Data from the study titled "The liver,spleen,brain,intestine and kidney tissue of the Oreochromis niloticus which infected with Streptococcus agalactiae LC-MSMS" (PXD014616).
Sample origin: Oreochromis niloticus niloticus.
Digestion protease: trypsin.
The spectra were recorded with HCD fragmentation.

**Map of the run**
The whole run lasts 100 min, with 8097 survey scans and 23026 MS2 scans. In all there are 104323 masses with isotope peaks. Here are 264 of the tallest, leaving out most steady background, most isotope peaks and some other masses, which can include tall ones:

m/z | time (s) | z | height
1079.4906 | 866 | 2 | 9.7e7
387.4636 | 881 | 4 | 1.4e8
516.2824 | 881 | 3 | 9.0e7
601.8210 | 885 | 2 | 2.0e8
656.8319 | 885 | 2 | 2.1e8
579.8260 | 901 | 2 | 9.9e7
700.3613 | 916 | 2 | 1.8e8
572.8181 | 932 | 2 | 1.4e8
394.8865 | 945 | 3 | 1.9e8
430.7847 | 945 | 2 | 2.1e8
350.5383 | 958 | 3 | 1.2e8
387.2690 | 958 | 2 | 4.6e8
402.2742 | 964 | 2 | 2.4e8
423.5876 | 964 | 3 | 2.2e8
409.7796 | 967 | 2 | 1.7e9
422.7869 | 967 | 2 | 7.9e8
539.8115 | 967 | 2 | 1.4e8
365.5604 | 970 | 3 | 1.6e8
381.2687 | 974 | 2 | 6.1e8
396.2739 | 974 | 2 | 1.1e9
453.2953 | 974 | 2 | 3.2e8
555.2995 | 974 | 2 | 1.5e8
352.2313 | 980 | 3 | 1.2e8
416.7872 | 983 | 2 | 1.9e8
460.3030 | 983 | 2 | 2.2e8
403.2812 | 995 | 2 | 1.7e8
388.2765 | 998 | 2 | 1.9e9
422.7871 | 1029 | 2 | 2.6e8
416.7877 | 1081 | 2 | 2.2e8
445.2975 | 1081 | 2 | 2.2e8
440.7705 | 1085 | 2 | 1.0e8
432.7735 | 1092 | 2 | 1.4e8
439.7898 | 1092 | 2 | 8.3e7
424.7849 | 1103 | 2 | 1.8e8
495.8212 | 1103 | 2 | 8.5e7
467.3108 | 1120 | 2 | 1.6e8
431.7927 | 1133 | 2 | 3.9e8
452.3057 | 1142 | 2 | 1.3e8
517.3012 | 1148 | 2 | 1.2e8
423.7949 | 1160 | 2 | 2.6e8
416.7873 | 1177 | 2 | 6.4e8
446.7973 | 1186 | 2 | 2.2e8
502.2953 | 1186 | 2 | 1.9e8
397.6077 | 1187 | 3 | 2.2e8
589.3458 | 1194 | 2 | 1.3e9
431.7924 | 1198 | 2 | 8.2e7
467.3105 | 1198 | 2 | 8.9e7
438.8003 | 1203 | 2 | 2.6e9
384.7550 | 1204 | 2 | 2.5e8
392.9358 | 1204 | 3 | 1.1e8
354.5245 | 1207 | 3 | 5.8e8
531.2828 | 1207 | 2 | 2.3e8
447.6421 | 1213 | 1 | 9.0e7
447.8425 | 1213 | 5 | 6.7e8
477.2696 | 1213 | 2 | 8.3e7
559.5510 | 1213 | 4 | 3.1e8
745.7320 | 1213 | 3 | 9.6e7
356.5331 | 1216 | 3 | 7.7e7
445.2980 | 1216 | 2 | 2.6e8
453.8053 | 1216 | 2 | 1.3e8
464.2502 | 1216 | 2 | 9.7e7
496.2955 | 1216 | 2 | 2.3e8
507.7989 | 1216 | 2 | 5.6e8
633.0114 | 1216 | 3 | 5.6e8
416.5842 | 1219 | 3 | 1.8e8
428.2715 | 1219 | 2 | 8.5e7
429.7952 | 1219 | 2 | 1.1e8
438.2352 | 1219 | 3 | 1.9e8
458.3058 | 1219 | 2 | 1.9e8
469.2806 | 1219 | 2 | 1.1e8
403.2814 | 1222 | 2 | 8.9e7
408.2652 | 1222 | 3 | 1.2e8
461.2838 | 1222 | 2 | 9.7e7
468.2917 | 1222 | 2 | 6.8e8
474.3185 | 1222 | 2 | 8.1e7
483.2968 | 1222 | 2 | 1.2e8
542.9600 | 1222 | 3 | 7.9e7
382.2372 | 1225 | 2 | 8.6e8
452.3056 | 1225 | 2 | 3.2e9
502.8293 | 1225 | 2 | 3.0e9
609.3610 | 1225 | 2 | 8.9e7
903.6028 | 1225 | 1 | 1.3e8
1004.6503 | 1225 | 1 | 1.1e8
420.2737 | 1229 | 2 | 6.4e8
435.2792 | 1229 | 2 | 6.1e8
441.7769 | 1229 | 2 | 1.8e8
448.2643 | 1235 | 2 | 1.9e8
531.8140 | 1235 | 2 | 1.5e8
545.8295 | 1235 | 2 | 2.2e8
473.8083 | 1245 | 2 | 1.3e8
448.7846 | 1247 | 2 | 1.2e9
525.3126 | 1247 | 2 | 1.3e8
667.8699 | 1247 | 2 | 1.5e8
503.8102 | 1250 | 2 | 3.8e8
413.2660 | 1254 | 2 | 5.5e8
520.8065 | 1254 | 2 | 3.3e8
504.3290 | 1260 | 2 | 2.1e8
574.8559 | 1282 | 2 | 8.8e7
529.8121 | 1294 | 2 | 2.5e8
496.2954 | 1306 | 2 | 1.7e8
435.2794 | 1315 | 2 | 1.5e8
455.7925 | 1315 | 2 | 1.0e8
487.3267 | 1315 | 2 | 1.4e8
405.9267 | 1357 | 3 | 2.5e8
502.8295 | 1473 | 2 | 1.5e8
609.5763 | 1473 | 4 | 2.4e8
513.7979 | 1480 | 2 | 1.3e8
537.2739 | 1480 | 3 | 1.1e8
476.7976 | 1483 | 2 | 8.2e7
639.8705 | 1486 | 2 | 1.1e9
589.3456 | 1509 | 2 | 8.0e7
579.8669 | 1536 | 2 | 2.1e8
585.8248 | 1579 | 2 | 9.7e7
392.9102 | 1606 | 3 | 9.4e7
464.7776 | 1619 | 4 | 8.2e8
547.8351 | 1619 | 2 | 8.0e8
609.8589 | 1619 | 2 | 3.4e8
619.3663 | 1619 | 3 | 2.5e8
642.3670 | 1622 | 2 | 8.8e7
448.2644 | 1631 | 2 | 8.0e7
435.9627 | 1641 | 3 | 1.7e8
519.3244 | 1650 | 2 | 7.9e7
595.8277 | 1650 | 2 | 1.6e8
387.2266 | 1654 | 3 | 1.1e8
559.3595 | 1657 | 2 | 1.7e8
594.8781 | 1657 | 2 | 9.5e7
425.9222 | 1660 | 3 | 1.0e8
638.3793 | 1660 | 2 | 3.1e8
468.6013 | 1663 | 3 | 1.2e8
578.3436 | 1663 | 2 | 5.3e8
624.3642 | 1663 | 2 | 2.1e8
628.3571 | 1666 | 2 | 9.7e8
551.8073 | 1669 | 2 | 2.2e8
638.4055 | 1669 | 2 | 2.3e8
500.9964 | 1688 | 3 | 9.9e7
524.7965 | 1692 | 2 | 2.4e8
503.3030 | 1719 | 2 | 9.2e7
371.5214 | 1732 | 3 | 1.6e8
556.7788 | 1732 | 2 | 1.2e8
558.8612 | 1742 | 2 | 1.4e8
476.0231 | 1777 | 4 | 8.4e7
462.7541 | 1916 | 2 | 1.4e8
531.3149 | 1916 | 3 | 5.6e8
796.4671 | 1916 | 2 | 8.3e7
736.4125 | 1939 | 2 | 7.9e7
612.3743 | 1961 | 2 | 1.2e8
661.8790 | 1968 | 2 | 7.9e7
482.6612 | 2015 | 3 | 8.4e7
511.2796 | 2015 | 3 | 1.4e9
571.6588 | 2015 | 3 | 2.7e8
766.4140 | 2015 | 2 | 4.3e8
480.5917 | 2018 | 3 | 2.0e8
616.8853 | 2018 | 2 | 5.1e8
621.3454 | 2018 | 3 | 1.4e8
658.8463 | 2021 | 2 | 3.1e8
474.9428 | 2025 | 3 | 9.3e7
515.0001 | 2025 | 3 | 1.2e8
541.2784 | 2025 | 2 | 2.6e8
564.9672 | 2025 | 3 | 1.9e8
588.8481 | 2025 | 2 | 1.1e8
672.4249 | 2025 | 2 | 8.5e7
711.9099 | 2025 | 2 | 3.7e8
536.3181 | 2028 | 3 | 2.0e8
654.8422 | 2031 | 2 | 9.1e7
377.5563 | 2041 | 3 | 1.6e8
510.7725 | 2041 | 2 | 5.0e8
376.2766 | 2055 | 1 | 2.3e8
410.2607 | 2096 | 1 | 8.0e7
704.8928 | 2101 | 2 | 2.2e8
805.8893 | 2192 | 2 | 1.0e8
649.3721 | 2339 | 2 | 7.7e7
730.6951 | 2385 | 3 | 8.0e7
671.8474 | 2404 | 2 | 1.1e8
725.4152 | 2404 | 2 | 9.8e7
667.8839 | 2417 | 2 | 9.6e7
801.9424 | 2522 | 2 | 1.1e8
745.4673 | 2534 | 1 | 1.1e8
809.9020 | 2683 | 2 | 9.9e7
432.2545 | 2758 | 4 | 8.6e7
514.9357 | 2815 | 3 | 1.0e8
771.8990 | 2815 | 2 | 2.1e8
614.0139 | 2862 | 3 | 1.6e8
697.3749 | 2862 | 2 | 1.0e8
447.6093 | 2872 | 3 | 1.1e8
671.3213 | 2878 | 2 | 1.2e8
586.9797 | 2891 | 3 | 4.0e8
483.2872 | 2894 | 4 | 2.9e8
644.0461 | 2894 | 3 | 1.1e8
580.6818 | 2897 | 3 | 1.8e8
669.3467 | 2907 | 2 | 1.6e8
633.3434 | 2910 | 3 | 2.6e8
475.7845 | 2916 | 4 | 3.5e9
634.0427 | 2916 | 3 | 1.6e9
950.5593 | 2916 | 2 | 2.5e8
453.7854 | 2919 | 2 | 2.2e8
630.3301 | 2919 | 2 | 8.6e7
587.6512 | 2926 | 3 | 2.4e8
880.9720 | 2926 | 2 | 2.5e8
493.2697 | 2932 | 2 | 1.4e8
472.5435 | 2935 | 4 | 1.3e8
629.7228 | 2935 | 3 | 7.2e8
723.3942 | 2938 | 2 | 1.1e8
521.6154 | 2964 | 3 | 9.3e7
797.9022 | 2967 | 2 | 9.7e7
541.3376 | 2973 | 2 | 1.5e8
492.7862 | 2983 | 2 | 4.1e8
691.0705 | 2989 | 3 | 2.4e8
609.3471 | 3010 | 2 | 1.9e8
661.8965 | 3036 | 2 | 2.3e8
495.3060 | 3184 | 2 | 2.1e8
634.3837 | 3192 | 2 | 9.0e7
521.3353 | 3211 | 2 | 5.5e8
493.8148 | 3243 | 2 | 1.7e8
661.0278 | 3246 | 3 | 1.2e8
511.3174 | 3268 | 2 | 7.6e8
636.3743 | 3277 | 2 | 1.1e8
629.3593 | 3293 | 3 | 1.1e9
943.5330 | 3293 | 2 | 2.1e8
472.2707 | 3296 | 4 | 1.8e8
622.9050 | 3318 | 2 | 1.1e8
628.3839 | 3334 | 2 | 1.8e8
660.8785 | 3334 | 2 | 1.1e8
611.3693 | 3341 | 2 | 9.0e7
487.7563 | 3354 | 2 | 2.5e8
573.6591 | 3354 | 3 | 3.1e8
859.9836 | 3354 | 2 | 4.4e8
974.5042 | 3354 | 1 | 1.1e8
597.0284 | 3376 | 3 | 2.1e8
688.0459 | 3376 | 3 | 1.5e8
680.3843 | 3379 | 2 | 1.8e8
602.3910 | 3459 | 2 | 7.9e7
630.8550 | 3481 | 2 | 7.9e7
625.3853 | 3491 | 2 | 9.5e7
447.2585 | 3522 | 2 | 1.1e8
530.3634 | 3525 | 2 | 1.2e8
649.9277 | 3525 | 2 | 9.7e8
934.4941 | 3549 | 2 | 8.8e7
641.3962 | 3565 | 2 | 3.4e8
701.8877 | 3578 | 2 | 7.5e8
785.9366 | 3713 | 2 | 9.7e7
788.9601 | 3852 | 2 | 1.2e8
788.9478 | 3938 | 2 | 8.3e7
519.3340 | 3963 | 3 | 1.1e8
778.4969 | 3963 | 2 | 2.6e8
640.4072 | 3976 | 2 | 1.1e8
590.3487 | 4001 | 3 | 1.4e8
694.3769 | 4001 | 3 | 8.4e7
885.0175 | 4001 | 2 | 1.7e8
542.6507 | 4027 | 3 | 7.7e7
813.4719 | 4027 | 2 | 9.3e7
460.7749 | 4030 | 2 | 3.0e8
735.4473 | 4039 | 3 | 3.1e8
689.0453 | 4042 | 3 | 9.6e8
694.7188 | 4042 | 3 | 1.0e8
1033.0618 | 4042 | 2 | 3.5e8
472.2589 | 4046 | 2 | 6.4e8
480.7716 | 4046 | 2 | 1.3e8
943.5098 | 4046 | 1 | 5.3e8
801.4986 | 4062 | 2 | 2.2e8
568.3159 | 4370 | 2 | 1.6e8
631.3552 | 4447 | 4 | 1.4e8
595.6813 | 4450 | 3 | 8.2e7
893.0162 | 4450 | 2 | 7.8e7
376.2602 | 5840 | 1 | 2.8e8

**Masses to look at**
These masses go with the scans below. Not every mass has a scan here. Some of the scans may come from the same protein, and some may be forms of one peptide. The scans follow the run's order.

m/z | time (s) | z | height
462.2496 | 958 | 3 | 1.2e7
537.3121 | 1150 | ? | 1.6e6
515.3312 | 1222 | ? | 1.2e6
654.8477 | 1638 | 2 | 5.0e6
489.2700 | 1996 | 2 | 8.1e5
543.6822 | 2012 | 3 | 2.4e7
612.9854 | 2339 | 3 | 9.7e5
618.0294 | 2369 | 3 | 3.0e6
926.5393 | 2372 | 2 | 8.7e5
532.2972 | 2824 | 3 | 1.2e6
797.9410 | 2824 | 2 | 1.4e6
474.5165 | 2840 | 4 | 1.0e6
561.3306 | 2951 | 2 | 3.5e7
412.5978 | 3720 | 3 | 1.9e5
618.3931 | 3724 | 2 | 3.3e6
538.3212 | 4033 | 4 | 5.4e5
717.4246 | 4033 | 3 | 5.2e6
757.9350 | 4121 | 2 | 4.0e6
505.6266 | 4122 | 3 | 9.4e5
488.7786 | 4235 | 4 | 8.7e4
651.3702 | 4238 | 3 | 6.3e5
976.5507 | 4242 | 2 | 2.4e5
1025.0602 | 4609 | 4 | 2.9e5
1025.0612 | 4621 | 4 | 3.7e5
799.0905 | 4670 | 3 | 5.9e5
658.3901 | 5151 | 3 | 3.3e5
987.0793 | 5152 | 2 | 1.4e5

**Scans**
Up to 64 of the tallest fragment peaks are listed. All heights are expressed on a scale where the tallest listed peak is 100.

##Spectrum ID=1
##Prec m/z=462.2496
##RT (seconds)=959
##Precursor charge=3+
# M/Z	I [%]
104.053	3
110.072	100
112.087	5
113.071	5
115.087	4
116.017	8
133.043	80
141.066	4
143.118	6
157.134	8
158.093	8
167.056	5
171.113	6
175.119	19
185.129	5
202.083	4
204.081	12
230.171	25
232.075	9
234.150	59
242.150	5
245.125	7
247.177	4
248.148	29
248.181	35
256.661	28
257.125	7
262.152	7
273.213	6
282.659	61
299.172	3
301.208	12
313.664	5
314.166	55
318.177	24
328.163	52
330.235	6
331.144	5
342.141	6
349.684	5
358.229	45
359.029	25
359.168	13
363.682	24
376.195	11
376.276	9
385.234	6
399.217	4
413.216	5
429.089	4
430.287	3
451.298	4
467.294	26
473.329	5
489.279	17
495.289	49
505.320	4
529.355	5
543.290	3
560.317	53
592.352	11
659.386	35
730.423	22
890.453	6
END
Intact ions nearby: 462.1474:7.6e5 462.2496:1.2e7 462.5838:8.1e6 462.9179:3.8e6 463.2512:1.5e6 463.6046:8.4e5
Fragment assignments: imm. H = 110.072 | imm. R-NH3 = 112.087 | imm. C(cam) = 133.043 | internal-AV-CO = 143.118 | internal-AI-CO = 157.134 | y(1)-NH3 = 158.093 | internal-AV = 171.113 | y(1) = 175.119 | internal-AI = 185.129 | internal-NS = 202.083 | internal-C[+57.0215]A-CO = 204.081 | intact tag = 230.171 | internal-C[+57.0215]A = 232.075 | internal-AVA = 242.150 | y(2)-NH3 = 245.125 | b(3)^2 = 248.148 | y(2) = 262.152 | a(1) = 273.213 | internal-AIN = 299.172 | b(1) = 301.208 | b(4)^2 = 328.163 | a(2) = 330.235 | internal-C[+57.0215]AV = 331.144 | b(2) = 358.229 | y(3)-NH3 = 359.168 | b(5)^2 = 363.682 | y(3) = 376.195 | b(6)^2 = 413.216 | a(3) = 467.294 | y(4) = 489.279 | b(3) = 495.289 | y(5)-NH3 = 543.290 | y(5) = 560.317 | y(6) = 659.386 | y(7) = 730.423 | y(8) = 890.453
Best candidate: [+229.1629]-AGHC[+57.0215]AVAINSR
ID confidence: very high, 99%
From: Host cell factor 1 (hcfc1a, I3KWS6)

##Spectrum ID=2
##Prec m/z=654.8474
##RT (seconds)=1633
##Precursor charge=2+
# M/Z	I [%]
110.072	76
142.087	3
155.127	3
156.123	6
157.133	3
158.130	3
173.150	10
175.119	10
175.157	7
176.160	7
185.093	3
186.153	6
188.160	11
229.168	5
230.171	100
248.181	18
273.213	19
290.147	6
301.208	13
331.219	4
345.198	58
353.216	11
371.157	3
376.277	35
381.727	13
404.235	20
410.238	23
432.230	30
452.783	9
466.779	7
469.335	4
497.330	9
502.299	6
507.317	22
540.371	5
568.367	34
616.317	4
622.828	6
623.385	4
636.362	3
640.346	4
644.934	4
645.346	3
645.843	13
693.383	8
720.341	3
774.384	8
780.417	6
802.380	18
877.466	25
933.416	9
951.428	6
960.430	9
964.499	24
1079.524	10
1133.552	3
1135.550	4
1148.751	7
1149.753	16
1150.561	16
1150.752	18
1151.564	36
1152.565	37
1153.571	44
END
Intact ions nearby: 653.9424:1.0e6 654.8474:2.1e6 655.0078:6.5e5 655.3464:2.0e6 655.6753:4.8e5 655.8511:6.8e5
Fragment assignments: intact tag = 230.171 | b(1) = 345.198 | internal-PSGE = 371.157 | y(1) = 376.277 | a(2) = 404.235 | b(2) = 432.230 | y(2) = 507.317 | b(4) = 616.317 | y(3) = 636.362 | p-H2O^2 = 645.843 | y(4) = 693.383 | a(6) = 774.384 | y(5) = 780.417 | b(6) = 802.380 | y(6) = 877.466 | b(7) = 933.416 | y(7) = 964.499
Best candidate: [+229.1629]-DSPSGEMK[+229.1629]
ID confidence: very high, 99%
From: acylaminoacyl-peptidase (apeh, A0A669EGJ8)

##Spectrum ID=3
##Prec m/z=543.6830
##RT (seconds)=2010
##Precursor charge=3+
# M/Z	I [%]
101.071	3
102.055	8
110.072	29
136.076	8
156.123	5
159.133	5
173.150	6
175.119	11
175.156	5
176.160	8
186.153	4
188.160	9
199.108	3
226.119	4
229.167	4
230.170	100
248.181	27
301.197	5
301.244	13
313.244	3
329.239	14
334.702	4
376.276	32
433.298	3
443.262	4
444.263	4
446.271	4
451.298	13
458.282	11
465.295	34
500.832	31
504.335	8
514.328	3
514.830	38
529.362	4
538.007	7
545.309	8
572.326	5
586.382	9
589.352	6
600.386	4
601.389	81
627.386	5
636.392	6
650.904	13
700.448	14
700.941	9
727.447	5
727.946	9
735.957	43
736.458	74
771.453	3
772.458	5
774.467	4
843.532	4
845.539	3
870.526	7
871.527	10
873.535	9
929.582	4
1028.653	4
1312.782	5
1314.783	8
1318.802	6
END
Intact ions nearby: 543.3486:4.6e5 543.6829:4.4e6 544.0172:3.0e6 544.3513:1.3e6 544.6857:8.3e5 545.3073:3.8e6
Fragment assignments: imm. Q = 101.071 | imm. E = 102.055 | intact tag = 230.170 | y(3)^2 = 301.197 | a(1) = 301.244 | b(1) = 329.239 | y(1) = 376.276 | b(2) = 458.282 | b(4)^2 = 465.295 | y(2) = 504.335 | b(5)^2 = 514.830 | y(5)^2 = 529.362 | p-NH3^3 = 538.007 | b(3) = 572.326 | y(6)^2 = 586.382 | y(3) = 601.389 | b(7)^2 = 627.386 | y(7)^2 = 650.904 | b(4) = 929.582 | b(5) = 1028.653
Best candidate: [+229.1629]-VENK[+229.1629]VPQK[+229.1629]
ID confidence: very high, 99%
From: Cytochrome c oxidase subunit 7A2, mitochondrial (COX7A2, I3KR48)

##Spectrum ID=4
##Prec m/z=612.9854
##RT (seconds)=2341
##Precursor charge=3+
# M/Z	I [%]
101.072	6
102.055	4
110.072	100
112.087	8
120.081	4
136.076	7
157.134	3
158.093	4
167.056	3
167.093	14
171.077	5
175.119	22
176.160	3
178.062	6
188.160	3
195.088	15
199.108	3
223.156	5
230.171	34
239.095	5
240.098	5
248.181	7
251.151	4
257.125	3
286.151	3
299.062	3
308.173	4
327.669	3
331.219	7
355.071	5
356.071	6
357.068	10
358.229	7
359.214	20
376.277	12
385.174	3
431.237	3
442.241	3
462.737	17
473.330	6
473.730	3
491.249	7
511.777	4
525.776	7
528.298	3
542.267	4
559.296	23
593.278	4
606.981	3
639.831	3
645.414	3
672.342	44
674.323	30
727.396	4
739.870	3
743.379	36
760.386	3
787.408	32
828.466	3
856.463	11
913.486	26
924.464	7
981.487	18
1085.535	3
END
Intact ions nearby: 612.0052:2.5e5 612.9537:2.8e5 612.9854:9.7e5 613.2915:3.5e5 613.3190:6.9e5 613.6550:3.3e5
Fragment assignments: imm. Q = 101.072 | imm. E = 102.055 | imm. H = 110.072 | imm. R-NH3 = 112.087 | y(1)-NH3 = 158.093 | internal-GH-CO = 167.093 | y(1) = 175.119 | internal-GH = 195.088 | internal-PT = 199.108 | internal-HL-CO = 223.156 | intact tag = 230.171 | internal-HL = 251.151 | internal-QQ = 257.125 | y(2)-NH3 = 286.151 | internal-IGH = 308.173 | a(1) = 331.219 | b(1) = 359.214 | internal-PTDA = 385.174 | y(3) = 431.237 | y(7)^2 = 462.737 | y(8)^2 = 491.249 | b(8)^2 = 525.776 | y(4)-NH3 = 542.267 | y(4) = 559.296 | p-H2O^3 = 606.981 | b(10)^2 = 639.831 | b(4) = 672.342 | y(5) = 674.323 | y(13)^2 = 739.870 | b(5) = 743.379 | y(6) = 787.408 | a(6) = 828.466 | b(6) = 856.463 | b(7) = 913.486 | y(7) = 924.464 | y(8) = 981.487
Best candidate: [+229.1629]-EPTDAIGHLDQQQR
ID confidence: very high, 99%
From: Interleukin enhancer binding factor 3b (ILF3, A0A669EE86)

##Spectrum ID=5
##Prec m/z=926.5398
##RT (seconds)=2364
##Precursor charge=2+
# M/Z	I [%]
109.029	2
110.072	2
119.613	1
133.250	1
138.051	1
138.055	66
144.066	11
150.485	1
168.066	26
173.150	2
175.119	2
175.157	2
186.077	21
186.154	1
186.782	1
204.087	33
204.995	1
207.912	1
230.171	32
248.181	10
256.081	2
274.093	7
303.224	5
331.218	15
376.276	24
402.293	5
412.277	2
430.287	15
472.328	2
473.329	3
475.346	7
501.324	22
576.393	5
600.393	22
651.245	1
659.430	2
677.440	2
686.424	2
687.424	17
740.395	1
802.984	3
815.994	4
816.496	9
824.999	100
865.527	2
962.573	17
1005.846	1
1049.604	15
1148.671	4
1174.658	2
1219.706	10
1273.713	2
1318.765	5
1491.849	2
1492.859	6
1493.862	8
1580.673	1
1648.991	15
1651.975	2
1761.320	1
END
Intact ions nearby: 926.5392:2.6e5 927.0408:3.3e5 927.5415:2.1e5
Fragment assignments: ox HexNAc fragment = 138.055 | ox HexNAc fragment = 144.066 | ox HexNAc-2H2O = 168.066 | ox HexNAc-H2O = 186.077 | ox HexNAc = 204.087 | intact tag = 230.171 | a(1) = 303.224 | b(1) = 331.218 | y(1) = 376.276 | a(2) = 402.293 | b(2)-H2O = 412.277 | b(2) = 430.287 | a(3) = 473.329 | y(2) = 475.346 | b(3) = 501.324 | y(3) = 576.393 | b(4) = 600.393 | y(4)-H2O = 659.430 | y(4) = 677.440 | b(5) = 687.424 | Y0^2 = 824.999 | y(6) = 865.527 | y(7) = 962.573 | y(8) = 1049.604 | y(9) = 1148.671 | b(10) = 1174.658 | y(10) = 1219.706 | b(11) = 1273.713 | Y0 = 1648.991
Best candidate: [+229.1629]-TVAVSPSTTTVK[+229.1629], carrying O-linked sugar of composition HexNAc1 (+203.079 Da) at an undetermined site
ID confidence: high, 90%
From: Host cell factor 1 (hcfc1a, I3KWS6)

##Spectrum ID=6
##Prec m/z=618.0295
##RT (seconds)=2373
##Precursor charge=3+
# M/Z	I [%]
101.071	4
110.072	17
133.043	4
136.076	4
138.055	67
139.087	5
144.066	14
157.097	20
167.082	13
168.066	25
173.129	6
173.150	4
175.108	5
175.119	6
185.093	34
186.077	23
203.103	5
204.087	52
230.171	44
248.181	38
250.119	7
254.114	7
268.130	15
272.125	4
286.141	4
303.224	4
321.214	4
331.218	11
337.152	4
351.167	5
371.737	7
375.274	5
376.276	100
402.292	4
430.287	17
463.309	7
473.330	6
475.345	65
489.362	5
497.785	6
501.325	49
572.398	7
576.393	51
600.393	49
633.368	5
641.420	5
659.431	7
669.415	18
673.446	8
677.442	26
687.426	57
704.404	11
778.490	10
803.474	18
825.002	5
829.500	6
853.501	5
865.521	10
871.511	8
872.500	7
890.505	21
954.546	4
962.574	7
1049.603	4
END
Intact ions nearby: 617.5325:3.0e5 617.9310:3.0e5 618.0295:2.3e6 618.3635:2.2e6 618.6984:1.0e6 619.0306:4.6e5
Fragment assignments: ox HexNAc fragment = 138.055 | ox HexNAc fragment = 144.066 | internal-SP-CO = 157.097 | internal-SP-H2O = 167.082 | ox HexNAc-2H2O = 168.066 | internal-TT-CO = 175.108 | internal-SP = 185.093 | ox HexNAc-H2O = 186.077 | internal-TT = 203.103 | ox HexNAc = 204.087 | intact tag = 230.171 | internal-SPS-H2O = 254.114 | internal-PST-H2O = 268.130 | internal-SPS = 272.125 | internal-PST = 286.141 | a(1) = 303.224 | b(1) = 331.218 | y(1) = 376.276 | a(2) = 402.292 | b(2) = 430.287 | a(3) = 473.330 | y(2) = 475.345 | b(3) = 501.325 | a(4) = 572.398 | y(3) = 576.393 | b(4) = 600.393 | y(4)-H2O = 659.431 | b(5)-H2O = 669.415 | y(4) = 677.442 | b(5) = 687.426 | y(5) = 778.490 | Y0^2 = 825.002 | b(7)-H2O = 853.501 | y(6) = 865.521 | b(7) = 871.511 | b(8)-H2O = 954.546 | y(7) = 962.574 | y(8) = 1049.603
Best candidate: [+229.1629]-TVAVSPSTTTVK[+229.1629] plus O-linked sugar of composition HexNAc1 (+203.079 Da), site not determined
ID confidence: high, 90%
From: Host cell factor 1 (hcfc1a, I3KWS6)

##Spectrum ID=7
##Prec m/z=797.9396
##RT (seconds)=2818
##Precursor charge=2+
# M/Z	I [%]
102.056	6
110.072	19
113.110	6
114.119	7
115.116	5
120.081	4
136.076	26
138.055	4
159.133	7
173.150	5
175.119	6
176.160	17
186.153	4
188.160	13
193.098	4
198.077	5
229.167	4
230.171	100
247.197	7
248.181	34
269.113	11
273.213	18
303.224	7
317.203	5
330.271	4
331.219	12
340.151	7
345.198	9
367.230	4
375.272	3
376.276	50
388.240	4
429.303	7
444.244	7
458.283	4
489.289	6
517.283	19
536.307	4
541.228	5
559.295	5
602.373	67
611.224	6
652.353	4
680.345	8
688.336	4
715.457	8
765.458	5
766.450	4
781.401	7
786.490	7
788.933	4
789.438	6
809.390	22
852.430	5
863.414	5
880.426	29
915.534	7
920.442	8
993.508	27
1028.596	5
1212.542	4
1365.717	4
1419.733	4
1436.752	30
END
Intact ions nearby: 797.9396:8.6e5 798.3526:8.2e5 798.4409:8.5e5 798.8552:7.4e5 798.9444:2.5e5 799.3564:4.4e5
Fragment assignments: imm. E = 102.056 | imm. Y = 136.076 | intact tag = 230.171 | a(1) = 303.224 | b(1) = 331.219 | y(1) = 376.276 | b(2) = 388.240 | a(3) = 489.289 | b(3) = 517.283 | y(3) = 602.373 | a(4) = 652.353 | b(4) = 680.345 | y(4) = 715.457 | y(5) = 786.490 | p-H2O^2 = 788.933 | p-H2O^2+i = 789.438 | b(5) = 809.390 | a(6) = 852.430 | b(6) = 880.426 | y(6) = 915.534 | b(7) = 993.508
Best candidate: [+229.1629]-TGEYEALPEK[+229.1629]
ID confidence: very high, 99%
From: Formimidoyltransferase-cyclodeaminase (FTCD, I3JSE9)

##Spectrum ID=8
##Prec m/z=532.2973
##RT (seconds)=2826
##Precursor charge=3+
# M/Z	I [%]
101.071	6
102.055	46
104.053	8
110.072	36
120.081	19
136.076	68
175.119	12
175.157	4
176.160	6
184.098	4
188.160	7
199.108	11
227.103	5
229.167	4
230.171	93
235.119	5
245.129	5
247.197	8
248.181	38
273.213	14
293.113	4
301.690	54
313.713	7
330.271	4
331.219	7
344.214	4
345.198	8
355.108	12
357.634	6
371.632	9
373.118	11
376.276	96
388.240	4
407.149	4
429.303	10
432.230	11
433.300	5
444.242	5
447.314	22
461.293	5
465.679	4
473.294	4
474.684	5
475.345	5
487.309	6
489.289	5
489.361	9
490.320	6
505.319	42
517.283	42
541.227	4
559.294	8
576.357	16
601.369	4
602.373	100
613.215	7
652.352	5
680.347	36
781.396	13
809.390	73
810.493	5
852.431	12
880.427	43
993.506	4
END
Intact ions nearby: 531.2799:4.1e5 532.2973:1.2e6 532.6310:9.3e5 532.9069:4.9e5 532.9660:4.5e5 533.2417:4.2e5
The same neutral mass as scan 7, in a different charge state and at about the same time. Recurring here: scan 7's b(2), b(3), b(4), b(5), b(6), b(7), y(1) and y(3).
Fragment assignments: imm. E = 102.055 | imm. Y = 136.076 | internal-PE-CO = 199.108 | internal-PE = 227.103 | intact tag = 230.171 | internal-EY = 293.113 | y(3)^2 = 301.690 | b(1) = 331.219 | y(1) = 376.276 | b(2) = 388.240 | y(2)-H2O = 487.309 | a(3) = 489.289 | y(2) = 505.319 | b(3) = 517.283 | y(3) = 602.373 | a(4) = 652.352 | b(4) = 680.347 | a(5) = 781.396 | b(5) = 809.390 | a(6) = 852.431 | b(6) = 880.427 | b(7) = 993.506
Best candidate: [+229.1629]-TGEYEALPEK[+229.1629]
ID confidence: very high, 99%
From: Formimidoyltransferase-cyclodeaminase (FTCD, I3JSE9)

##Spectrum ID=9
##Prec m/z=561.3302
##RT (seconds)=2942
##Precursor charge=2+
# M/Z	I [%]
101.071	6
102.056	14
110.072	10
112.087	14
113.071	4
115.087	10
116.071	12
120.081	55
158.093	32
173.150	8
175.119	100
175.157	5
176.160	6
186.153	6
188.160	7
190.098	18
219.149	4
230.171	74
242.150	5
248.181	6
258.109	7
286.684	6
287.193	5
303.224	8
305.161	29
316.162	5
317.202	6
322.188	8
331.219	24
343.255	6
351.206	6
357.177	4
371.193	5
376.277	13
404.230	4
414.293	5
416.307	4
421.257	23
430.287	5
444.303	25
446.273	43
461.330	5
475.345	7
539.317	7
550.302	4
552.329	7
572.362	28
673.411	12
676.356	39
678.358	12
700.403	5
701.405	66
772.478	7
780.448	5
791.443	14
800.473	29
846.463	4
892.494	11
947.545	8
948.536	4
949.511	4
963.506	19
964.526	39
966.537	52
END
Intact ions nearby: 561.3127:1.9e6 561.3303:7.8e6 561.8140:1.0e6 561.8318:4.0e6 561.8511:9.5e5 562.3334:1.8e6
Fragment assignments: imm. Q = 101.071 | imm. E = 102.056 | imm. R-NH3 = 112.087 | imm. F = 120.081 | y(1)-NH3 = 158.093 | y(1) = 175.119 | intact tag = 230.171 | internal-IQ = 242.150 | internal-QE = 258.109 | a(1) = 303.224 | y(2)-NH3 = 305.161 | y(2) = 322.188 | b(1) = 331.219 | internal-QEV = 357.177 | internal-IQE = 371.193 | y(3)-NH3 = 404.230 | a(2) = 416.307 | y(3) = 421.257 | b(2) = 444.303 | y(4) = 550.302 | p-H2O^2 = 552.329 | b(3) = 572.362 | a(4) = 673.411 | y(5) = 678.358 | b(4) = 701.405 | a(5) = 772.478 | y(6) = 791.443 | b(5) = 800.473 | b(6) = 947.545
Best candidate: [+229.1629]-TIQEVFR
ID confidence: very high, 99%
From: Hemopexin (hpxb, I3K1M4)

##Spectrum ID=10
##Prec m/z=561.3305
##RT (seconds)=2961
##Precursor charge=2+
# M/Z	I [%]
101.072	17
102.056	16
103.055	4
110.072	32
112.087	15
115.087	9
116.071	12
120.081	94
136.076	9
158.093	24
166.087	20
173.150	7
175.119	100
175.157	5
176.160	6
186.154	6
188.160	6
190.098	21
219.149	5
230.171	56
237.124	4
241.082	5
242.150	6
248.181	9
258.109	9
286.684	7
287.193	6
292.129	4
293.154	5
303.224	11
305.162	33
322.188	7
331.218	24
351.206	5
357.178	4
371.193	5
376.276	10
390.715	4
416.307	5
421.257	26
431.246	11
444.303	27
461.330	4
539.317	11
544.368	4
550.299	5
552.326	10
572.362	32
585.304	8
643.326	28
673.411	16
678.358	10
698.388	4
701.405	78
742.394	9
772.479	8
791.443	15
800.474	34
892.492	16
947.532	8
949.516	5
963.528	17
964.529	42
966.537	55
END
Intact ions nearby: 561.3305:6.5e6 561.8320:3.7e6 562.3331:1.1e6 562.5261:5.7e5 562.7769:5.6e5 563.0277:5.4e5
The same precursor as scan 9 and at about the same time. Shared peaks include that scan's b(4), b(5), y(1), y(2), y(3), y(4), y(5) and y(6).
Fragment assignments: imm. Q = 101.072 | imm. E = 102.056 | imm. R-NH3 = 112.087 | imm. F = 120.081 | y(1)-NH3 = 158.093 | y(1) = 175.119 | intact tag = 230.171 | internal-IQ = 242.150 | internal-QE = 258.109 | a(1) = 303.224 | y(2)-NH3 = 305.162 | y(2) = 322.188 | b(1) = 331.218 | internal-QEV = 357.178 | internal-IQE = 371.193 | a(2) = 416.307 | y(3) = 421.257 | b(2) = 444.303 | a(3) = 544.368 | y(4) = 550.299 | p-H2O^2 = 552.326 | b(3) = 572.362 | a(4) = 673.411 | y(5) = 678.358 | b(4) = 701.405 | a(5) = 772.479 | y(6) = 791.443 | b(5) = 800.474
Best candidate: [+229.1629]-TIQEVFR
ID confidence: very high, 99%
From: Hemopexin (hpxb, I3K1M4)

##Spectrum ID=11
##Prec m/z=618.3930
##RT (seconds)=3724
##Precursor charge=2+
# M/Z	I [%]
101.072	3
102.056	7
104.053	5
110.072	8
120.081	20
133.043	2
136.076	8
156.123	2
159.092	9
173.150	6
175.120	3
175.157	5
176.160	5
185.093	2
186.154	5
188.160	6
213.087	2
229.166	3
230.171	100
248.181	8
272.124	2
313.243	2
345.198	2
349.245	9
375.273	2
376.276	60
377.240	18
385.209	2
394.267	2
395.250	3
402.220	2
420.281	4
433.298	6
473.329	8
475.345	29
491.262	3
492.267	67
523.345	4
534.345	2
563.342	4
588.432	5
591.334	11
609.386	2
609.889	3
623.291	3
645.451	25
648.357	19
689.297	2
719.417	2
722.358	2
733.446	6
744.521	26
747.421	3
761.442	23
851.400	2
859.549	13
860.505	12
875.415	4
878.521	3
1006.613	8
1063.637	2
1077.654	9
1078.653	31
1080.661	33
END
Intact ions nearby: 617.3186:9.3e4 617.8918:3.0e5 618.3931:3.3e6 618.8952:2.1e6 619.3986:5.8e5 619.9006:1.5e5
Fragment assignments: imm. F = 120.081 | intact tag = 230.171 | internal-DVG = 272.124 | a(1) = 349.245 | y(1) = 376.276 | b(1) = 377.240 | internal-DVGI = 385.209 | y(2) = 475.345 | b(2) = 492.267 | a(3) = 563.342 | y(3) = 588.432 | b(3) = 591.334 | p-H2O^2 = 609.386 | p-H2O^2+i = 609.889 | y(4) = 645.451 | b(4) = 648.357 | a(5) = 733.446 | y(5) = 744.521 | b(5) = 761.442 | y(6) = 859.549 | b(6) = 860.505
Best candidate: [+229.1629]-FDVGIVK[+229.1629]
ID confidence: very high, 99%
From: Host cell factor 1 (hcfc1a, I3KWS6)

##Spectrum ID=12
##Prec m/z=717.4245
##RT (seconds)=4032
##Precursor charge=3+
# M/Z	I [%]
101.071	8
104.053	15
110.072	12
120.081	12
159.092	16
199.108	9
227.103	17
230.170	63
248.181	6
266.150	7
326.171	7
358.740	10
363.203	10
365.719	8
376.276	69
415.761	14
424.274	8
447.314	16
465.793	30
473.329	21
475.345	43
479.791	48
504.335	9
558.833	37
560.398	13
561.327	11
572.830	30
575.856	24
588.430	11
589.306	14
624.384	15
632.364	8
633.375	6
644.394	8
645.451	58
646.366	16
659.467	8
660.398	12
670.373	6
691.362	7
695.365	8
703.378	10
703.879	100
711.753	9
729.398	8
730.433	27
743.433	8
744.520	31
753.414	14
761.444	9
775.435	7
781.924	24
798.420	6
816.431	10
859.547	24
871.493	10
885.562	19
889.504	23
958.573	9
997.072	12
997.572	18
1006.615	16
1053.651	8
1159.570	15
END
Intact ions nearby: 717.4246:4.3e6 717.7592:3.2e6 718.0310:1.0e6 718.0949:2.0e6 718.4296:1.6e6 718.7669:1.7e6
Compared with scan 11, this peptide measures about 914.48 Da heavier. Recurring here: that scan's y(1), y(2), y(3), y(4), y(5) and y(6).
Fragment assignments: imm. Q = 101.071 | imm. F = 120.081 | imm. W = 159.092 | intact tag = 230.170 | b(2)^2 = 358.740 | y(1) = 376.276 | b(3)^2 = 415.761 | y(2) = 475.345 | b(4)^2 = 479.791 | b(5)^2 = 572.830 | y(3) = 588.430 | y(4) = 645.451 | b(6)^2 = 646.366 | b(7)-NH3^2 = 695.365 | b(7)^2 = 703.879 | p-NH3^3 = 711.753 | y(5) = 744.520 | b(8)^2 = 753.414 | b(9)^2 = 781.924 | y(6) = 859.547 | b(4) = 958.573 | y(7) = 1006.615
Best candidate: [+229.1629]-K[+229.1629]ENQWFDVGIVK[+229.1629]
ID confidence: very high, 99%
From: Host cell factor 1 (hcfc1a, I3KWS6)
Probably mixed in: [+229.1629]-LEAGESIDDMMPEQK[+229.1629] (3+, m/z 717.70): y(2) = 504.335 | y(3) = 633.375 | b(5) = 729.398 | y(4) = 730.433 | b(6) = 816.431 | b(9) = 1159.570

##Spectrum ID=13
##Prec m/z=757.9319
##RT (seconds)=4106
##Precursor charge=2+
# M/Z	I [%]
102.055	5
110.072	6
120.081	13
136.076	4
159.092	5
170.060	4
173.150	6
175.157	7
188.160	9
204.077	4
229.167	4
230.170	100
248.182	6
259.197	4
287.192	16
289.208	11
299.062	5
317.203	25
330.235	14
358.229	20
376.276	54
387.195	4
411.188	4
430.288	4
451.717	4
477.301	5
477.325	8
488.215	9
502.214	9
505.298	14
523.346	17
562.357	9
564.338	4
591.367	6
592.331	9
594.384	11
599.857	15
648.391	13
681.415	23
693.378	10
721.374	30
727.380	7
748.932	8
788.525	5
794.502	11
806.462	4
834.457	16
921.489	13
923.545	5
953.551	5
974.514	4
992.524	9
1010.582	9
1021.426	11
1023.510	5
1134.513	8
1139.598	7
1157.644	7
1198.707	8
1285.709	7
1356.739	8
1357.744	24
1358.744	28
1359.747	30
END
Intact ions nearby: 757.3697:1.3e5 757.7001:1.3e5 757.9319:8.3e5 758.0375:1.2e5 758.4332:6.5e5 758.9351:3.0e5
Fragment assignments: imm. E = 102.055 | imm. F = 120.081 | intact tag = 230.170 | a(1) = 259.197 | b(1) = 287.192 | a(2) = 330.235 | b(2) = 358.229 | y(1) = 376.276 | a(3) = 477.301 | b(3) = 505.298 | y(2) = 523.346 | a(4) = 564.338 | b(4) = 592.331 | y(3) = 594.384 | y(4) = 681.415 | a(5) = 693.378 | b(5) = 721.374 | p-H2O^2 = 748.932 | y(5) = 794.502 | a(6) = 806.462 | b(6) = 834.457 | b(7) = 921.489 | y(6) = 923.545 | b(8)-H2O = 974.514 | b(8) = 992.524 | y(7) = 1010.582 | b(9) = 1139.598 | y(8) = 1157.644
Best candidate: [+229.1629]-GAFSEISAFK[+229.1629]
ID confidence: high, 90%
From: Host cell factor 1 (hcfc1a, I3KWS6)

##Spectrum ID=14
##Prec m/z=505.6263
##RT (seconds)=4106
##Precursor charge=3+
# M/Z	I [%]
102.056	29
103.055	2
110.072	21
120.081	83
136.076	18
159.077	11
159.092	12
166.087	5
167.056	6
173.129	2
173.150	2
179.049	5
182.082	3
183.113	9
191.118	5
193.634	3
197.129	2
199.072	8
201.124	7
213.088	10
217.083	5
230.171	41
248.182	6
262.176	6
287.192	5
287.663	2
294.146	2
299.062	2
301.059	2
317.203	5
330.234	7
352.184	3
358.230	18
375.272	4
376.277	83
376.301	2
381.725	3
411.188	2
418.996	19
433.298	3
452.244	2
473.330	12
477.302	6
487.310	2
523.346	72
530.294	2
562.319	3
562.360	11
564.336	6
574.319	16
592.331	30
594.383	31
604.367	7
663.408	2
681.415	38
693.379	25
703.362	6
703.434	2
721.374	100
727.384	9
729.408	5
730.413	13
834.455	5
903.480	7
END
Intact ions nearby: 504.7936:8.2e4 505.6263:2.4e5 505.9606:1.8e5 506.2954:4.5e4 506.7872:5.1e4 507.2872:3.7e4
Same neutral mass as scan 13, at another charge and at about the same time. Recurring here: that scan's b(2), b(4), b(5), b(6), y(1), y(2), y(3) and y(4).
Fragment assignments: imm. E = 102.056 | imm. F = 120.081 | internal-SA = 159.077 | internal-IS-CO = 173.129 | internal-IS-H2O = 183.113 | internal-SE-H2O = 199.072 | internal-IS = 201.124 | internal-SE = 217.083 | intact tag = 230.171 | y(2)^2 = 262.176 | b(1) = 287.192 | a(2) = 330.234 | b(2) = 358.230 | y(1) = 376.277 | a(3) = 477.302 | y(2) = 523.346 | a(4) = 564.336 | b(4)-H2O = 574.319 | b(4) = 592.331 | y(3) = 594.383 | y(4)-H2O = 663.408 | y(4) = 681.415 | a(5) = 693.379 | b(5)-H2O = 703.362 | b(5) = 721.374 | b(6) = 834.455 | b(7)-H2O = 903.480
Best candidate: [+229.1629]-GAFSEISAFK[+229.1629]
ID confidence: very high, 99%
From: Host cell factor 1 (hcfc1a, I3KWS6)

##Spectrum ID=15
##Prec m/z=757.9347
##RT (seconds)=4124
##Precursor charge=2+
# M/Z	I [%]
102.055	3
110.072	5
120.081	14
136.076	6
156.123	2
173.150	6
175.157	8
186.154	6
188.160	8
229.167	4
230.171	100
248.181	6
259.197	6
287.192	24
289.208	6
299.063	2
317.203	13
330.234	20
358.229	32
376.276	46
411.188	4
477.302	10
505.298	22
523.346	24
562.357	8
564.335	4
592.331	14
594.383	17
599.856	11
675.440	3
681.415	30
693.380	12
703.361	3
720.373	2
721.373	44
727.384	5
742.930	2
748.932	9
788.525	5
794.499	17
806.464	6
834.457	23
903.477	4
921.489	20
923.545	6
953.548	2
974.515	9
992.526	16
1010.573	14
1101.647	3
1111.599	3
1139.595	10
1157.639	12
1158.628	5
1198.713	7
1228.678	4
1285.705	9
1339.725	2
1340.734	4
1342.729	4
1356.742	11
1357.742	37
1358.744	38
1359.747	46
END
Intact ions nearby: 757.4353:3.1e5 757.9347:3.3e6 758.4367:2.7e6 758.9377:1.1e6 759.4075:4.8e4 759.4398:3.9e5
The same neutral mass as scan 14, at another charge and at about the same time. Shared peaks include scan 14's b(2), b(4), b(5), b(6), y(1), y(2), y(3) and y(4).
Fragment assignments: imm. E = 102.055 | imm. F = 120.081 | intact tag = 230.171 | a(1) = 259.197 | b(1) = 287.192 | a(2) = 330.234 | b(2) = 358.229 | y(1) = 376.276 | a(3) = 477.302 | b(3) = 505.298 | y(2) = 523.346 | a(4) = 564.335 | b(4) = 592.331 | y(3) = 594.383 | y(4) = 681.415 | a(5) = 693.380 | b(5)-H2O = 703.361 | b(5) = 721.373 | p-H2O^2 = 748.932 | y(5) = 794.499 | a(6) = 806.464 | b(6) = 834.457 | b(7)-H2O = 903.477 | b(7) = 921.489 | y(6) = 923.545 | b(8)-H2O = 974.515 | b(8) = 992.526 | y(7) = 1010.573 | a(9) = 1111.599 | b(9) = 1139.595 | y(8) = 1157.639 | y(9) = 1228.678
Best candidate: [+229.1629]-GAFSEISAFK[+229.1629]
ID confidence: very high, 99%
From: Host cell factor 1 (hcfc1a, I3KWS6)

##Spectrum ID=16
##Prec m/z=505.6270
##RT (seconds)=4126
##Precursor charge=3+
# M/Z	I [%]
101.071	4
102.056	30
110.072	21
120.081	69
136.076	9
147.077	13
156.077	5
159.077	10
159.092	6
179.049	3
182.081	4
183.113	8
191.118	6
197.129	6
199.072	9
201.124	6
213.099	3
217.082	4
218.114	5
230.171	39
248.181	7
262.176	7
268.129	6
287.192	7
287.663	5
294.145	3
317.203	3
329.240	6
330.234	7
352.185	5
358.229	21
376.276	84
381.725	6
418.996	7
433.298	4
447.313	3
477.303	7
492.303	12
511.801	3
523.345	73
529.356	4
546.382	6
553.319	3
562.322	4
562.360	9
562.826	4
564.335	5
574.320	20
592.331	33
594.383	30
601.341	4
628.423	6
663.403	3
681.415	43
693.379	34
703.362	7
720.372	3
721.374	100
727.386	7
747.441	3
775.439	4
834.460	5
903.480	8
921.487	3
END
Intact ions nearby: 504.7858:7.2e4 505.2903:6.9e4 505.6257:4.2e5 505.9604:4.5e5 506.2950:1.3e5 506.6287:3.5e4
The same precursor as scan 14 and at about the same time. The peaks in common include scan 14's b(4), b(5), b(6), y(1), y(2), y(2)^2, y(3) and y(4).
Fragment assignments: imm. E = 102.056 | imm. F = 120.081 | internal-SA = 159.077 | internal-IS-H2O = 183.113 | internal-SE-H2O = 199.072 | internal-IS = 201.124 | internal-SE = 217.082 | intact tag = 230.171 | y(2)^2 = 262.176 | b(1) = 287.192 | a(2) = 330.234 | b(2) = 358.229 | y(1) = 376.276 | a(3) = 477.303 | y(2) = 523.345 | a(4) = 564.335 | b(4)-H2O = 574.320 | b(4) = 592.331 | y(3) = 594.383 | y(4)-H2O = 663.403 | y(4) = 681.415 | a(5) = 693.379 | b(5)-H2O = 703.362 | b(5) = 721.374 | b(6) = 834.460 | b(7)-H2O = 903.480 | b(7) = 921.487
Best candidate: [+229.1629]-GAFSEISAFK[+229.1629]
ID confidence: very high, 99%
From: Host cell factor 1 (hcfc1a, I3KWS6)

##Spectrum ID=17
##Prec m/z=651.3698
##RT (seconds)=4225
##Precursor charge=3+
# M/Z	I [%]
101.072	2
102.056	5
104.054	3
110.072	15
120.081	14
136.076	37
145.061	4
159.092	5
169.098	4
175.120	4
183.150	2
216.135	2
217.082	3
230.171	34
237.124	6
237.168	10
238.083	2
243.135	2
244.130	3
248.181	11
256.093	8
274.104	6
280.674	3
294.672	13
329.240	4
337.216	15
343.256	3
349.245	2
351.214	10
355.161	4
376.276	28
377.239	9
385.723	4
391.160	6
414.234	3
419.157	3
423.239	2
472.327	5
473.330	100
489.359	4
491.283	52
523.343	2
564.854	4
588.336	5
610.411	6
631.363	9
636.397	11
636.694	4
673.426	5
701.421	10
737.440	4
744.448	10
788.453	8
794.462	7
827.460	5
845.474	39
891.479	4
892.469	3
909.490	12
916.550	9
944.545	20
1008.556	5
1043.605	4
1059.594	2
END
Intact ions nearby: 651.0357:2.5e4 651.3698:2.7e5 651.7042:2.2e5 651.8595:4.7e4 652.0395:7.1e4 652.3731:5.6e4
Fragment assignments: imm. F = 120.081 | imm. Y = 136.076 | internal-SG = 145.061 | intact tag = 230.171 | y(2)^2 = 237.168 | internal-SGV = 244.130 | internal-N[+0.9840]GT-H2O = 256.093 | internal-N[+0.9840]GT = 274.104 | a(1) = 349.245 | y(1) = 376.276 | b(1) = 377.239 | y(2) = 473.330 | b(2) = 491.283 | b(3) = 588.336 | y(3) = 636.397 | a(4) = 673.426 | b(4) = 701.421 | y(4) = 737.440 | b(5) = 788.453 | y(5) = 794.462 | b(6)-H2O = 827.460 | b(6) = 845.474 | y(6)-H2O = 891.479 | y(6)-NH3 = 892.469 | y(6) = 909.490 | a(7) = 916.550 | b(7) = 944.545 | y(7) = 1008.556 | b(8) = 1043.605
Best candidate: [+229.1629]-FNPISGVVN[+0.9840]GTYPK[+229.1629]
ID confidence: high, 90%
From: Hemopexin (hpxb, I3K1M4)

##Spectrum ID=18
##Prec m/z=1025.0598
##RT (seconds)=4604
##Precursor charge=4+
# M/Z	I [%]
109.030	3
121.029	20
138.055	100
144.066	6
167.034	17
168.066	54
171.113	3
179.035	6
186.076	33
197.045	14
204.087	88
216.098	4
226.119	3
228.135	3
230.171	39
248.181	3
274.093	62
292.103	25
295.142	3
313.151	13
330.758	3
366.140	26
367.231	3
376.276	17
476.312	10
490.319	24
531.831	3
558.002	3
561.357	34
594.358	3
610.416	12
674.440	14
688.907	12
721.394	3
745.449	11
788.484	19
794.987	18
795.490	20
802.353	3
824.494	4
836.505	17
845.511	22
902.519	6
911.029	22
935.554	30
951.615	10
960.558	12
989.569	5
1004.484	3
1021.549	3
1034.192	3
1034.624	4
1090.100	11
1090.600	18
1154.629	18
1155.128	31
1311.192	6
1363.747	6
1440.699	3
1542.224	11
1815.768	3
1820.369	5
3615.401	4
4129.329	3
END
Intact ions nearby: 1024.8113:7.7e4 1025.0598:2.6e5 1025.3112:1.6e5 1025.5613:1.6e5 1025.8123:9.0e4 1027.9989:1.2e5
Fragment assignments: intact tag = 230.171 | b(1) = 367.231 | y(1) = 376.276 | b(4)^2 = 476.312 | y(2) = 490.319 | y(3) = 561.357 | b(3) = 594.358 | y(4) = 674.440 | b(8)^2 = 688.907 | b(9)^2 = 745.449 | y(5) = 788.484 | b(10)^2 = 794.987 | b(10)^2+i = 795.490 | b(11)-H2O^2 = 836.505 | b(11)^2 = 845.511 | b(12)-NH3^2 = 902.519 | b(12)^2 = 911.029 | y(6) = 935.554 | b(4) = 951.615 | b(13)^2 = 960.558 | y(7) = 1034.624 | b(16)^2 = 1090.100 | b(16)^2+i = 1090.600 | b(17)^2 = 1154.629 | b(17)^2+i = 1155.128 | b(20)^2 = 1311.192 | y(10) = 1363.747
Best candidate: [+229.1629]-HNIK[+229.1629]PQEALVTMVGSDEPTN[+0.9840]LNTNVFNLANK[+229.1629]
ID confidence: low, 55%
Other contenders: [+229.1629]-HNIK[+229.1629]PQEALVTMVGSDEPTNLNTNVFNLANK[+229.1629] via the M+1 peak (very low, 30%)
The 1 Da shift has two readings: isotope or deamidation.
From: Regulator of G protein signaling 14a (rgs14b, I3K5K4)

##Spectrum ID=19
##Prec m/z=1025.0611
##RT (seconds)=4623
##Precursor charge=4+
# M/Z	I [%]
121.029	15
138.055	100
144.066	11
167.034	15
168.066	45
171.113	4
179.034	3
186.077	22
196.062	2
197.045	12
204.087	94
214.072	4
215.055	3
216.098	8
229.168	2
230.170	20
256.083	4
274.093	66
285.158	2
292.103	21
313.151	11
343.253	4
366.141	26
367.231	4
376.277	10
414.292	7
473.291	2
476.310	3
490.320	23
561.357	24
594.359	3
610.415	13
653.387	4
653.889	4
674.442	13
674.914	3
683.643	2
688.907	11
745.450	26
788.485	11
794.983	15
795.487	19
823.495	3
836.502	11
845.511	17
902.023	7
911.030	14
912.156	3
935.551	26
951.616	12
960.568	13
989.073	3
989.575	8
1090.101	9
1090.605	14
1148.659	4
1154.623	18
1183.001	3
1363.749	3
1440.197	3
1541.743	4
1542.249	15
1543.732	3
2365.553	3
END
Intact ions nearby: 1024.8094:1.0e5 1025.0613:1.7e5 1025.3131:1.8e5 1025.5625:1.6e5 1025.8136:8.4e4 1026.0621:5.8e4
Fragment assignments: intact tag = 230.170 | internal-PTN = 313.151 | b(1) = 367.231 | y(1) = 376.277 | y(2)-NH3 = 473.291 | b(4)^2 = 476.310 | y(2) = 490.320 | y(3) = 561.357 | b(3) = 594.359 | b(7)^2 = 653.387 | b(7)^2+i = 653.889 | y(4) = 674.442 | b(8)^2 = 688.907 | b(9)^2 = 745.450 | y(5) = 788.485 | b(10)^2 = 794.983 | b(10)^2+i = 795.487 | b(11)-H2O^2 = 836.502 | b(11)^2 = 845.511 | b(12)-H2O^2 = 902.023 | b(12)^2 = 911.030 | y(6) = 935.551 | b(4) = 951.616 | b(13)^2 = 960.568 | b(14)^2 = 989.073 | b(14)^2+i = 989.575 | b(16)^2 = 1090.101 | b(16)^2+i = 1090.605 | y(8) = 1148.659 | b(17)^2 = 1154.623 | y(10) = 1363.749
Best candidate: [+229.1629]-HNIK[+229.1629]PQEALVTMVGSDEPTNLNTNVFNLANK[+229.1629] via the M+1 peak
ID confidence: high, 95%
From: Regulator of G protein signaling 14a (rgs14b, I3K5K4)

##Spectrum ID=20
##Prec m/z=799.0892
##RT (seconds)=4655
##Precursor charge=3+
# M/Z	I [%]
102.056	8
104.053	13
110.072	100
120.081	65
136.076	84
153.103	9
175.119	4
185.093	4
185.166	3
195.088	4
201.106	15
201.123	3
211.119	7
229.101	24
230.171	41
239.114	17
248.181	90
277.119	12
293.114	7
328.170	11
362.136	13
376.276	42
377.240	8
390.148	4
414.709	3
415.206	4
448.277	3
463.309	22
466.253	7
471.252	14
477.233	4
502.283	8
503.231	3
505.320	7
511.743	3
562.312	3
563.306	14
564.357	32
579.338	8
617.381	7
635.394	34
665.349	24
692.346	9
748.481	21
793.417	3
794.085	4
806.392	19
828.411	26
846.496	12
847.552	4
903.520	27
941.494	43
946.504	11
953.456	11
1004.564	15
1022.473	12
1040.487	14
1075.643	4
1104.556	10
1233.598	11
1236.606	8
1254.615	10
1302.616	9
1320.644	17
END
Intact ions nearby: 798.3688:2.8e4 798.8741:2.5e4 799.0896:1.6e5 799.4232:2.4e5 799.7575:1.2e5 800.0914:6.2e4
Fragment assignments: imm. E = 102.056 | imm. M = 104.053 | imm. Y = 136.076 | intact tag = 230.171 | internal-PMV = 328.170 | y(1) = 376.276 | y(2) = 463.309 | b(3) = 502.283 | y(3) = 564.357 | y(4)-H2O = 617.381 | y(4) = 635.394 | b(4) = 665.349 | y(5) = 748.481 | p-NH3^3 = 793.417 | b(5) = 828.411 | y(6) = 847.552 | b(6) = 941.494 | y(8) = 1075.643 | b(7) = 1104.556 | b(8) = 1233.598 | b(9)-H2O = 1302.616 | b(9) = 1320.644
Best candidate: [+229.1629]-GSQYYLYESPMVLATSK[+229.1629]
ID confidence: high, 90%
From: Hemopexin (hpxb, I3K1M4)

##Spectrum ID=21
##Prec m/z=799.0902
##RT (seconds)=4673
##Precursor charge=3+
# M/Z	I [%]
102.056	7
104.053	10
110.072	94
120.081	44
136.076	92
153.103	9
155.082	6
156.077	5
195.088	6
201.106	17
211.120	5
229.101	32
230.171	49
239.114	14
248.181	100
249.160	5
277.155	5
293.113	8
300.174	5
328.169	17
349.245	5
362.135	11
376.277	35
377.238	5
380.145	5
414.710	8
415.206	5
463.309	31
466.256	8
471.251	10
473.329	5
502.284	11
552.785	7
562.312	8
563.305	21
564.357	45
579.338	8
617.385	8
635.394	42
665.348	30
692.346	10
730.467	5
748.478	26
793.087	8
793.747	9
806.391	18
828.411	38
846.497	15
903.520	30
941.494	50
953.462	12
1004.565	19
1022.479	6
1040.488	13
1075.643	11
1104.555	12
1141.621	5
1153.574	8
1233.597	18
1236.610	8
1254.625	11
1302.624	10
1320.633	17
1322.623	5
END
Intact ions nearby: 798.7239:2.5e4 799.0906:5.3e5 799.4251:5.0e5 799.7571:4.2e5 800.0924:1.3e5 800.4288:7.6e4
Same precursor as scan 20 and at about the same time. Recurring here: scan 20's b(8), b(9), y(1), y(2), y(3), y(4), y(5) and y(8).
Fragment assignments: imm. E = 102.056 | imm. M = 104.053 | imm. Y = 136.076 | internal-PM-CO = 201.106 | internal-PM = 229.101 | intact tag = 230.171 | internal-YL-CO = 249.160 | internal-YL = 277.155 | internal-YE = 293.113 | internal-PMV = 328.169 | internal-YES-H2O = 362.135 | y(1) = 376.277 | internal-YES = 380.145 | y(2) = 463.309 | b(3) = 502.284 | y(3) = 564.357 | y(4)-H2O = 617.385 | y(4) = 635.394 | b(4) = 665.348 | y(5)-H2O = 730.467 | y(5) = 748.478 | p-H2O^3 = 793.087 | b(5) = 828.411 | b(6) = 941.494 | y(8) = 1075.643 | b(7) = 1104.555 | b(8) = 1233.597 | b(9)-H2O = 1302.624 | b(9) = 1320.633
Best candidate: [+229.1629]-GSQYYLYESPMVLATSK[+229.1629]
ID confidence: very high, 99%
From: Hemopexin (hpxb, I3K1M4)

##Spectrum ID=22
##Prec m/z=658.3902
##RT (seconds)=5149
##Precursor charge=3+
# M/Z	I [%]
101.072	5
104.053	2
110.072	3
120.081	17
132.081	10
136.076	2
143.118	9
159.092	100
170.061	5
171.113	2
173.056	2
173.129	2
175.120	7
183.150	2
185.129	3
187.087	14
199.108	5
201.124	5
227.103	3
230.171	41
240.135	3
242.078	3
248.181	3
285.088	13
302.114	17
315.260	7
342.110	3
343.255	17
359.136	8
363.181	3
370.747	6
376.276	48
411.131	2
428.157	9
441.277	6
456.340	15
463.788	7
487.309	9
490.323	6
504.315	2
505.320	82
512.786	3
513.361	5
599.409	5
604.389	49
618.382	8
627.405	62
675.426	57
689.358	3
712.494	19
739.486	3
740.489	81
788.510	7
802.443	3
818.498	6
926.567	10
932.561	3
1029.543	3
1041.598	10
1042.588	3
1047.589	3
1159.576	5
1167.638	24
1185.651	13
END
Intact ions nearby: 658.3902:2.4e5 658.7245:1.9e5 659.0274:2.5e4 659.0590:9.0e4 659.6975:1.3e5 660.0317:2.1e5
Fragment assignments: internal-LG-CO = 143.118 | imm. W = 159.092 | internal-LG = 171.113 | internal-DG = 173.056 | internal-SL-CO = 173.129 | internal-LA = 185.129 | internal-SL = 201.124 | intact tag = 230.171 | internal-WD = 302.114 | a(1) = 315.260 | b(1) = 343.255 | internal-WDG = 359.136 | y(1) = 376.276 | b(2) = 456.340 | y(2)-H2O = 487.309 | y(2) = 505.320 | b(3) = 513.361 | a(4) = 599.409 | y(3) = 604.389 | b(4) = 627.405 | y(4) = 675.426 | a(5) = 712.494 | b(5) = 740.489 | y(5) = 788.510 | b(6) = 926.567 | y(7) = 932.561 | b(7) = 1041.598 | y(8) = 1047.589 | b(9)-H2O = 1167.638 | b(9) = 1185.651
Best candidate: [+229.1629]-ILGNIWDGSLAVEK[+229.1629]
ID confidence: very high, 99%
From: Nuclear pore complex protein Nup155 (NUP155, I3K961)

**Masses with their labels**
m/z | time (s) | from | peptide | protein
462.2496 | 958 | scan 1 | [+229.1629]-AGHC[+57.0215]AVAINSR | hcfc1a
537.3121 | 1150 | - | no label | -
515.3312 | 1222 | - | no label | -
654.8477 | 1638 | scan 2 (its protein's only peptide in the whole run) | [+229.1629]-DSPSGEMK[+229.1629] | apeh (rests on one peptide)
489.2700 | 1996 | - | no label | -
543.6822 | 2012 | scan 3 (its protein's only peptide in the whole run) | [+229.1629]-VENK[+229.1629]VPQK[+229.1629] | COX7A2 (rests on one peptide)
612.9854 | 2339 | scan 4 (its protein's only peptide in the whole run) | [+229.1629]-EPTDAIGHLDQQQR | ILF3 (rests on one peptide)
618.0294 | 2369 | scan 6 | [+229.1629]-TVAVSPSTTTVK[+229.1629], carrying O-linked sugar of composition HexNAc1 (+203.079 Da) at an undetermined site | hcfc1a
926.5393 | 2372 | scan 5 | [+229.1629]-TVAVSPSTTTVK[+229.1629] + O-linked sugar of composition HexNAc1 (+203.079 Da) (site open) | hcfc1a
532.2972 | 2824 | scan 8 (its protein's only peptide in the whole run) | [+229.1629]-TGEYEALPEK[+229.1629] | FTCD (rests on one peptide)
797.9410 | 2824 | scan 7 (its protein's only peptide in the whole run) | [+229.1629]-TGEYEALPEK[+229.1629] | FTCD (rests on one peptide)
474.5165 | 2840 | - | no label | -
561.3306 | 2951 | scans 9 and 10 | [+229.1629]-TIQEVFR | hpxb
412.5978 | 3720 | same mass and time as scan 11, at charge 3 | [+229.1629]-FDVGIVK[+229.1629] | hcfc1a
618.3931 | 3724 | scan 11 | [+229.1629]-FDVGIVK[+229.1629] | hcfc1a
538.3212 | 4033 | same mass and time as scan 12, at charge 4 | [+229.1629]-K[+229.1629]ENQWFDVGIVK[+229.1629] | hcfc1a
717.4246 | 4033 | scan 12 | [+229.1629]-K[+229.1629]ENQWFDVGIVK[+229.1629] | hcfc1a
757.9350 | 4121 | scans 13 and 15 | [+229.1629]-GAFSEISAFK[+229.1629] | hcfc1a
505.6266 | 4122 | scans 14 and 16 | [+229.1629]-GAFSEISAFK[+229.1629] | hcfc1a
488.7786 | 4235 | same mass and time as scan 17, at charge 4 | [+229.1629]-FNPISGVVN[+0.9840]GTYPK[+229.1629] | hpxb
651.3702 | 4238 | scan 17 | [+229.1629]-FNPISGVVN[+0.9840]GTYPK[+229.1629] | hpxb
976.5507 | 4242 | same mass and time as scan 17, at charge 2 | [+229.1629]-FNPISGVVN[+0.9840]GTYPK[+229.1629] | hpxb
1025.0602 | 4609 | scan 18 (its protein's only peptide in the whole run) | [+229.1629]-HNIK[+229.1629]PQEALVTMVGSDEPTN[+0.9840]LNTNVFNLANK[+229.1629] (uncertain) | rgs14b (rests on one peptide)
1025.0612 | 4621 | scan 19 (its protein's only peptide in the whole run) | [+229.1629]-HNIK[+229.1629]PQEALVTMVGSDEPTNLNTNVFNLANK[+229.1629] via the M+1 peak | rgs14b (rests on one peptide)
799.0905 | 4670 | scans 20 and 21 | [+229.1629]-GSQYYLYESPMVLATSK[+229.1629] | hpxb
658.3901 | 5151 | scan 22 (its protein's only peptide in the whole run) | [+229.1629]-ILGNIWDGSLAVEK[+229.1629] | NUP155 (rests on one peptide)
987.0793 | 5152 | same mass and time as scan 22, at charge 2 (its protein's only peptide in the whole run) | [+229.1629]-ILGNIWDGSLAVEK[+229.1629] | NUP155 (rests on one peptide)

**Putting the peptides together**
- Scans 1, 5, 6, 11, 12, 13, 14, 15 and 16: 5 peptides of Host cell factor 1 (hcfc1a, I3KWS6). These scans cover residues 337-347, 550-561, 1527-1538 and 1593-1602 of its 1752 residues.
- Scans 9, 10, 17, 20 and 21: 3 peptides of Hemopexin (hpxb, I3K1M4). These scans cover residues 127-133, 211-224 and 402-418 of its 441 residues.